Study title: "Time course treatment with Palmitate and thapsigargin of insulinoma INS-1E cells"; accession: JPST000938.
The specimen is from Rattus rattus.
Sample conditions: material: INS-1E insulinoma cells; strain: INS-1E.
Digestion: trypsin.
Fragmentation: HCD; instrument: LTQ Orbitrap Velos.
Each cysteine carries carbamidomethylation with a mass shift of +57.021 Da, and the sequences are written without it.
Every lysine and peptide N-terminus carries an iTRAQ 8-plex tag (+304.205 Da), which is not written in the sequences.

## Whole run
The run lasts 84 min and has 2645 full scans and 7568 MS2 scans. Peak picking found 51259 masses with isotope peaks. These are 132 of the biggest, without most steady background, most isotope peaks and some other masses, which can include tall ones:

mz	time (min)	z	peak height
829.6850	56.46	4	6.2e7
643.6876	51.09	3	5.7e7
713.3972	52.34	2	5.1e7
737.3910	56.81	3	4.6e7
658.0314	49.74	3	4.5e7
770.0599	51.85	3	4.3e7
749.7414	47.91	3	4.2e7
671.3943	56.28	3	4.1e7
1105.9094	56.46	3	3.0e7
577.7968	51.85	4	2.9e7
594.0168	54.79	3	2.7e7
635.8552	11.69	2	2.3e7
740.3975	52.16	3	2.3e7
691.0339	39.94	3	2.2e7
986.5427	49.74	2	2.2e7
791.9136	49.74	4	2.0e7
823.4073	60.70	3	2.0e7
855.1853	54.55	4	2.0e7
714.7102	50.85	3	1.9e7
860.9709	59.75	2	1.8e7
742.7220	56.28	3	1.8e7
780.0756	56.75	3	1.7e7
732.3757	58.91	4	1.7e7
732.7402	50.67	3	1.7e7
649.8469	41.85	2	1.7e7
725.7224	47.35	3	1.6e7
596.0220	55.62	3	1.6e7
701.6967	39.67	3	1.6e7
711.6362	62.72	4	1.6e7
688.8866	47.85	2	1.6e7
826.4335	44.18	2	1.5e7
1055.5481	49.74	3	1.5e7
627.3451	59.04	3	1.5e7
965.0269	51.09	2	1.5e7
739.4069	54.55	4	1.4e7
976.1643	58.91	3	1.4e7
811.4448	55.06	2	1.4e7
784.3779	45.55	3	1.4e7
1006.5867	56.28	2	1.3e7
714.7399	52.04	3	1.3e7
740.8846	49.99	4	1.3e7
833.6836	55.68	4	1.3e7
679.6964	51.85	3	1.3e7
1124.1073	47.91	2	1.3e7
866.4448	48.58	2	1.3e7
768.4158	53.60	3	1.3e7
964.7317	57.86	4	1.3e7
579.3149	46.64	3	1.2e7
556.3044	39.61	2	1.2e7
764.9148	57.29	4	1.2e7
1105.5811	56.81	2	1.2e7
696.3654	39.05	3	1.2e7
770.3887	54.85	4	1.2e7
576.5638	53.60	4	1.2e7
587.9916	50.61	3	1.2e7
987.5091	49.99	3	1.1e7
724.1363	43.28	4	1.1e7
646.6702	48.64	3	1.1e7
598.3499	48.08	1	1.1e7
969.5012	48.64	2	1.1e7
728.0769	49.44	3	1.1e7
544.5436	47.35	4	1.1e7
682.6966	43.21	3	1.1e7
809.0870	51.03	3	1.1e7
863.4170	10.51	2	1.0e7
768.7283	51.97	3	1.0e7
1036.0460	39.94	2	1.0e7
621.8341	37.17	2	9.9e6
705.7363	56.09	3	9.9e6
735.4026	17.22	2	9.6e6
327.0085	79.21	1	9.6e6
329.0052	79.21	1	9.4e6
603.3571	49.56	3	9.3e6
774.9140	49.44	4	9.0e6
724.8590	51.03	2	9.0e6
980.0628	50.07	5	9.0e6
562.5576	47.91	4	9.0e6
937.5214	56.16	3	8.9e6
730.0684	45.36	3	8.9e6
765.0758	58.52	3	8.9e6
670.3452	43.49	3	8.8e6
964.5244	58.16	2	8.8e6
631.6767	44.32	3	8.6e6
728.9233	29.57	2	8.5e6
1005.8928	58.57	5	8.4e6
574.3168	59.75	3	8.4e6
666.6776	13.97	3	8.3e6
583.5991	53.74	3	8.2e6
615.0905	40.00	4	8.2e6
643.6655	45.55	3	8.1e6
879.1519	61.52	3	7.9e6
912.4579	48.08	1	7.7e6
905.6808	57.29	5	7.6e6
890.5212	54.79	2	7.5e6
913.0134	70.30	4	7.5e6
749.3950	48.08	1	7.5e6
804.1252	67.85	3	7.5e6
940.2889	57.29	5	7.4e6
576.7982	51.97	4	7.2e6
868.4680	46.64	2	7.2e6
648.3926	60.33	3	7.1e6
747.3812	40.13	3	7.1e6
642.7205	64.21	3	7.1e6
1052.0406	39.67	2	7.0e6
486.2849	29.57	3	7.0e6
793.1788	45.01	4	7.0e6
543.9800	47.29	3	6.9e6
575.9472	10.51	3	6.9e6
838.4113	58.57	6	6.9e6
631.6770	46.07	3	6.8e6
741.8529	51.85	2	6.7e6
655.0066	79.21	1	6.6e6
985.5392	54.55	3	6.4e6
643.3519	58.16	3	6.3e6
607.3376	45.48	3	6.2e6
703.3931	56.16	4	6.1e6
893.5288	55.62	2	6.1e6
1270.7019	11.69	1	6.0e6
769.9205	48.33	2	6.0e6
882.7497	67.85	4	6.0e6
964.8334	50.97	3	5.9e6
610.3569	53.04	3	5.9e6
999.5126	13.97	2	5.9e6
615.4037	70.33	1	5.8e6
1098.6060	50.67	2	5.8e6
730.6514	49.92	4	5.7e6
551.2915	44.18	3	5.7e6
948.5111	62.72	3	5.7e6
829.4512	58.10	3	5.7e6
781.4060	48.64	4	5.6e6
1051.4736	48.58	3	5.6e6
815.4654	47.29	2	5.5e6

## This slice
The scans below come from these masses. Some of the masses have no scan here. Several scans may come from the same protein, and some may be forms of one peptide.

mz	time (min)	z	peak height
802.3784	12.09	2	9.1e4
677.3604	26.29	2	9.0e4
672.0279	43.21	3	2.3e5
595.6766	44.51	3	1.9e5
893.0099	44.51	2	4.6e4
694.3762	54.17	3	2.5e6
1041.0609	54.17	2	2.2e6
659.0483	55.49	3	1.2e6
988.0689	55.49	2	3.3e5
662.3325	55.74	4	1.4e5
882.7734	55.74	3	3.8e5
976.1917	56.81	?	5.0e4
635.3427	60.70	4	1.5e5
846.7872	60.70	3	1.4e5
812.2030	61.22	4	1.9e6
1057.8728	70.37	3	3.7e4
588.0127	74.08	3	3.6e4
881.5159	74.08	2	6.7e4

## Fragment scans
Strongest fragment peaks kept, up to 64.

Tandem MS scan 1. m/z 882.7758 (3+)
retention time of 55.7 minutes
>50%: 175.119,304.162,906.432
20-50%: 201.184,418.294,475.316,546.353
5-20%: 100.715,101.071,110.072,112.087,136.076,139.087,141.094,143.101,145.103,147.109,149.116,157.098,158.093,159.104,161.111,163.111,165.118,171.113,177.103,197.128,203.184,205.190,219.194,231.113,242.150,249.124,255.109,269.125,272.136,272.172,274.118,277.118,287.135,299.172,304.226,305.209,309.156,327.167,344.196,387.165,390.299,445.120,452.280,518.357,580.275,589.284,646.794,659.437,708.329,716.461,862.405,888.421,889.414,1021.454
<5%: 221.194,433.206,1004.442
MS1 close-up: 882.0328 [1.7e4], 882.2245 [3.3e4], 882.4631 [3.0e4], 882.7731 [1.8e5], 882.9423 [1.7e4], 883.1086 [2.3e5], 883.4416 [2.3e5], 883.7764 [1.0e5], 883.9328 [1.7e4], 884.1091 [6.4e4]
Fragment assignments:
immonium Q 101.071
immonium R-NH3 112.087
y(1)-NH3 158.093
internal LG 171.113
y(1) 175.119
internal GAL 242.150
internal FE-CO 249.124
internal DR 272.136
internal FE 277.118
y(2)-NH3 287.135
internal GALG 299.172
y(2) 304.162
tag ion 305.209
internal PTQ-H2O 309.156
internal PTQ 327.167
internal DRD 387.165
a(1) 390.299
b(1) 418.294
y(3) 433.206
b(2) 475.316
a(3) 518.357
b(3) 546.353
y(4) 580.275
y(9)^2 589.284
y(10)^2 646.794
b(4) 659.437
y(5) 708.329
b(5) 716.461
y(7)-H2O 888.421
y(7)-NH3 889.414
y(7) 906.432
y(8)-NH3 1004.442
y(8) 1021.454
Sequence: IGALGFSGAFEDRDPTQFEER
Posterior probability: 99%
From: Tyrosine-protein kinase JAK2 (Jak2, Q62689, Rattus norvegicus)

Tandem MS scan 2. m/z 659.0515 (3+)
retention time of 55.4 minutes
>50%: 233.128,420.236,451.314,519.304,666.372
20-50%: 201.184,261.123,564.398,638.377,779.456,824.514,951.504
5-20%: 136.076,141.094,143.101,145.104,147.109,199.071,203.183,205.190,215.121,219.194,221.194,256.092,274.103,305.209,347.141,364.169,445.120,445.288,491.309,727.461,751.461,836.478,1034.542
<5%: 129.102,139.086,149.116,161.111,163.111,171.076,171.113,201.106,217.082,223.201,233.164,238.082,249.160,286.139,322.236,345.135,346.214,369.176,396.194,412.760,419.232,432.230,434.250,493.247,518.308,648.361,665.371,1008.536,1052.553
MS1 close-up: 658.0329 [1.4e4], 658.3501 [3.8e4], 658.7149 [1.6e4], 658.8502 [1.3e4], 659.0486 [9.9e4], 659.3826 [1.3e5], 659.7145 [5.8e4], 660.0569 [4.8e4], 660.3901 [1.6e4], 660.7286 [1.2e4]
Fragment assignments:
immonium Y 136.076
internal LG 171.113
internal DT-H2O 199.071
internal DT 217.082
internal PY-CO 233.128
internal GDT-H2O 256.092
internal PY 261.123
internal GDT 274.103
internal LGD 286.139
tag ion 305.209
y(4)^2 412.760
b(1) 420.236
y(1) 451.314
a(2) 491.309
b(2) 519.304
y(2) 564.398
a(3) 638.377
b(3)-H2O 648.361
b(3) 666.372
y(3) 727.461
a(4) 751.461
b(4) 779.456
y(4) 824.514
b(5) 836.478
b(6) 951.504
b(7)-H2O 1034.542
b(7) 1052.553
Sequence: DVFLGDTVPYIK
Posterior probability: 99%
From: PDZ domain-containing protein 8 (Pdzd8, D3ZXY2, Rattus norvegicus)

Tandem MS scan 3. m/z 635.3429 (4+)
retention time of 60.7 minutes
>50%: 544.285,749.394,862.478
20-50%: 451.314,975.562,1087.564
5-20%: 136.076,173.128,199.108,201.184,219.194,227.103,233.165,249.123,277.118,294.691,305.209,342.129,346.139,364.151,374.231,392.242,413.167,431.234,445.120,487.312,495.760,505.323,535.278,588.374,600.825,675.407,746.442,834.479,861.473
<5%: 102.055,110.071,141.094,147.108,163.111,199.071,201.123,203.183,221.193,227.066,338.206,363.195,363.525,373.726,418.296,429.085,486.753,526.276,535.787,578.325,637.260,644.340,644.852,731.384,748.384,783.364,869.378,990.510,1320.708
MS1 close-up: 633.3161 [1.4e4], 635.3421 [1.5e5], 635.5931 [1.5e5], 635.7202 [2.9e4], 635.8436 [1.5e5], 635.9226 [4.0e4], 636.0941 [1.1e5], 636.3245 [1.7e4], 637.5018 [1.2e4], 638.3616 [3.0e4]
Fragment assignments:
immonium E 102.055
immonium H 110.071
internal SL-CO 173.128
internal PE-CO 199.108
internal SL 201.123
internal PE 227.103
internal FE-CO 249.123
internal FE 277.118
y(2)^2 294.691
tag ion 305.209
y(3)^2 338.206
internal PED 342.129
internal FES-H2O 346.139
y(7)^3 363.195
y(7)^3 13C 363.525
internal FES 364.151
y(4)^2 373.726
b(1) 392.242
internal PEDA 413.167
y(5)^2 431.234
y(1) 451.314
y(6)-H2O^2 486.753
b(2)-H2O 487.312
y(6)^2 495.760
b(2) 505.323
y(7)-H2O^2 535.278
y(7)-H2O^2 13C 535.787
y(7)^2 544.285
y(2) 588.374
y(8)^2 600.825
internal PEDASH 637.260
y(9)^2 644.340
y(9)^2 13C 644.852
y(3) 675.407
b(4)-H2O 731.384
y(4) 746.442
b(4) 749.394
a(5) 834.479
y(5) 861.473
b(5) 862.478
b(6) 975.562
y(6) 990.510
y(7) 1087.564
b(9)-H2O 1320.708
Sequence: SLEDLIFESLPEDASHK
Posterior probability: 99%
From: Arginyl-tRNA--protein transferase 1 (Ate1, A0A8I6AL43, Rattus norvegicus)

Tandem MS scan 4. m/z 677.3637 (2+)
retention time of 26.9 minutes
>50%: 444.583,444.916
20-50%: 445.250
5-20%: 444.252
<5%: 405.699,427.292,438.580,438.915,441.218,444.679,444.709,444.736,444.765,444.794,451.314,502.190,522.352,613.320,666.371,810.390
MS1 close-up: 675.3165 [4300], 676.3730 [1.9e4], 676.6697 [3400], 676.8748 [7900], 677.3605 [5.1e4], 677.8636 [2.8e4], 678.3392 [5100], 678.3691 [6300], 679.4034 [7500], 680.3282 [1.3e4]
Fragment assignments: none made
Sequence: none found

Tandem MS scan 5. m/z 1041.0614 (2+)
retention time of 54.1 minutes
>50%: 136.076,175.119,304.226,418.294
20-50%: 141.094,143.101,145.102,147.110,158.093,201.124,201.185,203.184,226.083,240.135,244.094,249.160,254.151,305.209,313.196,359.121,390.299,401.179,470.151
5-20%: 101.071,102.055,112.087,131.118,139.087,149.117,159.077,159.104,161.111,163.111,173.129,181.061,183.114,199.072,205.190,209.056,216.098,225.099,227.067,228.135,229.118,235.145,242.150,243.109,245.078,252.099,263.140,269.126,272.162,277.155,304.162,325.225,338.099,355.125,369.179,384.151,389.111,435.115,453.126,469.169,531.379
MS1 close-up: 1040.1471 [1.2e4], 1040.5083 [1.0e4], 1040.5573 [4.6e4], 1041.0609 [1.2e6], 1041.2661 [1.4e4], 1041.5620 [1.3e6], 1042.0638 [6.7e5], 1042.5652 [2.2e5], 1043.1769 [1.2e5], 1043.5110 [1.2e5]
Fragment assignments:
immonium Q 101.071
immonium E 102.055
immonium R-NH3 112.087
immonium Y 136.076
y(1)-NH3 158.093
y(1) 175.119
internal LGT-H2O 254.151
internal LGT 272.162
y(2) 304.162
tag ion 305.209
internal NED 359.121
a(1) 390.299
y(3)-NH3 401.179
b(1) 418.294
b(2) 531.379
Sequence: LLQNEDLGTVYLNER
Posterior probability: 90%
From: Pre-rRNA-processing protein TSR1 homolog (Tsr1, D3ZEM8, Rattus norvegicus)

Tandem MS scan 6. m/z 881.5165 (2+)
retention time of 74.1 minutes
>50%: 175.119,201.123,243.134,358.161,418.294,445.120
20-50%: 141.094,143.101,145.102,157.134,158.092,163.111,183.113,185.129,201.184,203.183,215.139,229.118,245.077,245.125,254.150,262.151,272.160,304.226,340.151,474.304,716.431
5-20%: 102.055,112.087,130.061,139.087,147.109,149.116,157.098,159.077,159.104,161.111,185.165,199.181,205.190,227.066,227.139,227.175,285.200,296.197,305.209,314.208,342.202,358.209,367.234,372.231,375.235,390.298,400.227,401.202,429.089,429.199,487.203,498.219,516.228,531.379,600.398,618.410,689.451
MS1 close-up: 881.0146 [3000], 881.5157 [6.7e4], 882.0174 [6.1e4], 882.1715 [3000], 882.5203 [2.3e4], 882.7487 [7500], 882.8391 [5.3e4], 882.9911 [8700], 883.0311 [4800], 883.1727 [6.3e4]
Fragment assignments:
immonium E 102.055
immonium R-NH3 112.087
y(1)-NH3 158.092
y(1) 175.119
y(2)-NH3 245.125
internal LSA-H2O 254.150
y(2) 262.151
internal LSA 272.160
tag ion 305.209
internal LED-H2O 340.151
internal LEV 342.202
internal LED 358.161
y(3)-NH3 358.209
y(3) 375.235
a(1) 390.298
internal SALE 401.202
b(1) 418.294
internal ALED 429.199
y(4) 474.304
internal EDLE 487.203
b(2) 531.379
b(3)-H2O 600.398
b(3) 618.410
b(4) 689.451
y(6) 716.431
Sequence: LLSALEDLEVLSR
Posterior probability: 99%
From: Mediator of RNA polymerase II transcription subunit 4 (Med4, Q561Q8, Rattus norvegicus)

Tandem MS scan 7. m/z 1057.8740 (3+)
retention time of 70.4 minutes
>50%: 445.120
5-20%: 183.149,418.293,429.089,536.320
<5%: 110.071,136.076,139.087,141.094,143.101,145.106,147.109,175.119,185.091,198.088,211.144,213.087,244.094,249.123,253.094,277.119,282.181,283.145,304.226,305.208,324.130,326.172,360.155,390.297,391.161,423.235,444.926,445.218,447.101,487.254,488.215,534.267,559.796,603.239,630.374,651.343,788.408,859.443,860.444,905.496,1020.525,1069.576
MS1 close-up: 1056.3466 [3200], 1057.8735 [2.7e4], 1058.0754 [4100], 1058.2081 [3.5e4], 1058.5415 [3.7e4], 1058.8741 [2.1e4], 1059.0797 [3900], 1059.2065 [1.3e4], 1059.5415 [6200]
Fragment assignments:
immonium H 110.071
immonium Y 136.076
y(1) 175.119
internal APL 282.181
tag ion 305.208
internal AHD 324.130
y(5)^2 326.172
internal PDF 360.155
a(1) 390.297
internal DFQ 391.161
b(1) 418.293
y(3) 423.235
internal PIFE 487.254
internal PDFQ 488.215
internal PLAHD 534.267
y(4) 536.320
internal PDFQD 603.239
b(3) 630.374
y(5) 651.343
y(6) 788.408
y(7) 859.443
b(5) 905.496
b(6) 1020.525
y(9) 1069.576
Sequence: LPDFQDPIFEYFNTAPLAHDLTFR
Posterior probability: 90%
From: Serine/threonine-protein kinase MRCK beta (Cdc42bpb, Q7TT49, Rattus norvegicus)

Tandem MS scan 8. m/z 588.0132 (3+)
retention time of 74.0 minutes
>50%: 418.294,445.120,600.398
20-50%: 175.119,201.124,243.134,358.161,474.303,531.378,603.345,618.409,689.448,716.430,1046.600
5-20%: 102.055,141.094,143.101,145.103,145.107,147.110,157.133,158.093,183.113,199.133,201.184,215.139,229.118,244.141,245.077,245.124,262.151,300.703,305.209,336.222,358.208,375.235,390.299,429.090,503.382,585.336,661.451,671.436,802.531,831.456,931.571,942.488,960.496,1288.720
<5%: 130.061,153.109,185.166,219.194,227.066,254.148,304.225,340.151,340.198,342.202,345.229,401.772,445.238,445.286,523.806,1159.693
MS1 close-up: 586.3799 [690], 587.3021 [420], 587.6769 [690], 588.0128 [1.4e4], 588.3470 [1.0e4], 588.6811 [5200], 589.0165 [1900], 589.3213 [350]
The same neutral mass as scan 6, in a different charge state and at about the same time. Shared peaks include that scan's b(2), b(3), b(4), y(1), y(2), y(3), y(4) and y(6).
Fragment assignments:
immonium E 102.055
y(1)-NH3 158.093
y(1) 175.119
internal LS-H2O 183.113
internal LS 201.124
internal LE-CO 215.139
internal ED-H2O 227.066
internal DL 229.118
internal LE 243.134
y(2)-H2O 244.141
internal ED 245.077
y(2)-NH3 245.124
y(2) 262.151
tag ion 305.209
internal LED-H2O 340.151
internal LEV 342.202
internal LED 358.161
y(3)-NH3 358.208
y(3) 375.235
a(1) 390.299
b(1) 418.294
y(4) 474.303
a(2) 503.382
b(2) 531.378
y(5)-H2O 585.336
b(3)-H2O 600.398
y(5) 603.345
b(3) 618.409
a(4) 661.451
b(4)-H2O 671.436
b(4) 689.448
y(6) 716.430
b(5) 802.531
y(7) 831.456
b(6) 931.571
y(8)-H2O 942.488
y(8) 960.496
b(7) 1046.600
b(8) 1159.693
b(9) 1288.720
Sequence: LLSALEDLEVLSR
Posterior probability: 99%
From: Mediator of RNA polymerase II transcription subunit 4 (Med4, Q561Q8, Rattus norvegicus)

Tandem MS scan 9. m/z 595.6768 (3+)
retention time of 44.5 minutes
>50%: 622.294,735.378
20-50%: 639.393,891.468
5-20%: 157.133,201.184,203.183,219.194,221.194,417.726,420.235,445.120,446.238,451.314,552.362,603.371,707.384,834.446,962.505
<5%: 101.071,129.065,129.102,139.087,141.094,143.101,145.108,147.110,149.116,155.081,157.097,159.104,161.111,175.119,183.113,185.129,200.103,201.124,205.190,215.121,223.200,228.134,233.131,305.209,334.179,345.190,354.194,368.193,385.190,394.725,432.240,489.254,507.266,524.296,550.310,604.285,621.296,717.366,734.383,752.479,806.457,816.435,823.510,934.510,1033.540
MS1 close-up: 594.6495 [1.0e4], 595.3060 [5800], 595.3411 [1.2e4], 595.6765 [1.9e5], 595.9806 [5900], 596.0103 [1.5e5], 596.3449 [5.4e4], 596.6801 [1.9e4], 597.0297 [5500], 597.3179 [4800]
Fragment assignments:
internal GA-CO 101.071
internal GA 129.065
internal VG-CO 129.102
internal VG 157.097
internal AI-CO 157.133
internal IS-H2O 183.113
internal AI 185.129
internal GAA 200.103
internal IS 201.124
internal VGA 228.134
tag ion 305.209
b(1) 420.235
y(1) 451.314
b(2)-H2O 489.254
b(2) 507.266
y(2) 552.362
b(3)-H2O 604.285
b(3) 622.294
y(3) 639.393
a(4) 707.384
b(4)-H2O 717.366
b(4) 735.378
y(4) 752.479
a(5) 806.457
b(5)-H2O 816.435
y(5) 823.510
b(5) 834.446
b(6) 891.468
a(7) 934.510
b(7) 962.505
b(8) 1033.540
Sequence: DSDIVGAAISTK
Posterior probability: 99%
From: XK-related protein 7 (Xkr7, Q5GH56, Rattus norvegicus)

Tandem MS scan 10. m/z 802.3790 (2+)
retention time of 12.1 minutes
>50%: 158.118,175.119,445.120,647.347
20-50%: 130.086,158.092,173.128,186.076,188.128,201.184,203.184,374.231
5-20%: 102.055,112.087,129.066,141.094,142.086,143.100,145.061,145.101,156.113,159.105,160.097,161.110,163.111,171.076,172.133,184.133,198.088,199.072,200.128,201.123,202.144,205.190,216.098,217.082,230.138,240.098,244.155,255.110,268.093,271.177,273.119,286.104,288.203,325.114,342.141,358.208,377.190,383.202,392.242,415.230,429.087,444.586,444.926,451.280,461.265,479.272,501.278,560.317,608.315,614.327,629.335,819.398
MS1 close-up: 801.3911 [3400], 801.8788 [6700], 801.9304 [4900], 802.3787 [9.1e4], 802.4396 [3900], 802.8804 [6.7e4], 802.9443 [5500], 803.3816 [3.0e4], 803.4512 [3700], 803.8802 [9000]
Fragment assignments:
immonium E 102.055
immonium R-NH3 112.087
y(1)-NH3 158.092
y(1) 175.119
internal SGA-H2O 198.088
internal SGA 216.098
y(2)-NH3 271.177
internal SGAG 273.119
y(2) 288.203
y(3)-NH3 358.208
b(1) 392.242
y(4)-NH3 415.230
a(2) 451.280
b(2)-H2O 461.265
b(2) 479.272
y(6) 560.317
b(3) 608.315
y(7)-H2O 629.335
y(7) 647.347
Sequence: SSESM[+15.9949]DSGAGSIR
Posterior probability: 99%
From: ATPase inhibitor, mitochondrial (Atp5if1, Q03344, Rattus norvegicus)

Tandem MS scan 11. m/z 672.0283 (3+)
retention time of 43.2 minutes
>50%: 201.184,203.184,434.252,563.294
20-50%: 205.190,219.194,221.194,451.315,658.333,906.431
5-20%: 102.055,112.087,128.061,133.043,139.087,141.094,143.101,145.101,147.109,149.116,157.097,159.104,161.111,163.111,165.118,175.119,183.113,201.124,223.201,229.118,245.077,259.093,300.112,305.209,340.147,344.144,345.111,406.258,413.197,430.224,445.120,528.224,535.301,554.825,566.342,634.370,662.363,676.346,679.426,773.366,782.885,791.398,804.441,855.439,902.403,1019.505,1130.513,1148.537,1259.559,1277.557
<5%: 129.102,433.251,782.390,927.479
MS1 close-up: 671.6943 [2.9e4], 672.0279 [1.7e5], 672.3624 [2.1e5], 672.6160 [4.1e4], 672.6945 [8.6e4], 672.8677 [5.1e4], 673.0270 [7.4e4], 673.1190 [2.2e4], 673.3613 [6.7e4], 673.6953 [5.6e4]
Fragment assignments:
immonium E 102.055
immonium R-NH3 112.087
immonium C(cam) 133.043
tag ion 305.209
internal VED 344.144
a(1) 406.258
internal LCR 430.224
b(1) 434.252
y(1) 451.315
a(2) 535.301
y(6)^2 554.825
b(2) 563.294
y(2) 566.342
a(3) 634.370
b(3) 662.363
y(3) 679.426
b(4) 791.398
b(5) 906.431
b(6) 1019.505
Sequence: EEVEDLCRLDK
Posterior probability: 99%
From: Delta-1-pyrroline-5-carboxylate synthase (Aldh18a1, A0A8I6AAN3, Rattus norvegicus)

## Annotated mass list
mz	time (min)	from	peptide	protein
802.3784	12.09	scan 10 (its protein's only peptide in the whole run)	SSESM[+15.9949]DSGAGSIR	Atp5if1 (rests on one peptide)
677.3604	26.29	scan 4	no label	-
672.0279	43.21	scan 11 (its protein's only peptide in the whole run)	EEVEDLCRLDK	Aldh18a1 (rests on one peptide)
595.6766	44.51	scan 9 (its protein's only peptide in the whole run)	DSDIVGAAISTK	Xkr7 (rests on one peptide)
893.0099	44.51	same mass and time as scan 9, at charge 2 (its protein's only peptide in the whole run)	DSDIVGAAISTK	Xkr7 (rests on one peptide)
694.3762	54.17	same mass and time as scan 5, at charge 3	LLQNEDLGTVYLNER	Tsr1
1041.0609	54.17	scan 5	LLQNEDLGTVYLNER	Tsr1
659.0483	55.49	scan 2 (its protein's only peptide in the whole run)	DVFLGDTVPYIK	Pdzd8 (rests on one peptide)
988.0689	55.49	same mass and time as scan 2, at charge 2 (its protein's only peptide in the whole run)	DVFLGDTVPYIK	Pdzd8 (rests on one peptide)
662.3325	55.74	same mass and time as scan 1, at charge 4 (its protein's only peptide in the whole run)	IGALGFSGAFEDRDPTQFEER	Jak2 (rests on one peptide)
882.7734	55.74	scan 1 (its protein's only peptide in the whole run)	IGALGFSGAFEDRDPTQFEER	Jak2 (rests on one peptide)
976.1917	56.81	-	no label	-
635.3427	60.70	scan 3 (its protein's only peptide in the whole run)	SLEDLIFESLPEDASHK	Ate1 (rests on one peptide)
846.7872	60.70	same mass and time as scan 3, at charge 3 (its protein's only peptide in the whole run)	SLEDLIFESLPEDASHK	Ate1 (rests on one peptide)
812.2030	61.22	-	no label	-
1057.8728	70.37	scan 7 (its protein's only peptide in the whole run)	LPDFQDPIFEYFNTAPLAHDLTFR	Cdc42bpb (rests on one peptide)
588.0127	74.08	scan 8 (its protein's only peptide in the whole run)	LLSALEDLEVLSR	Med4 (rests on one peptide)
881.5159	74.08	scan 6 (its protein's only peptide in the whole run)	LLSALEDLEVLSR	Med4 (rests on one peptide)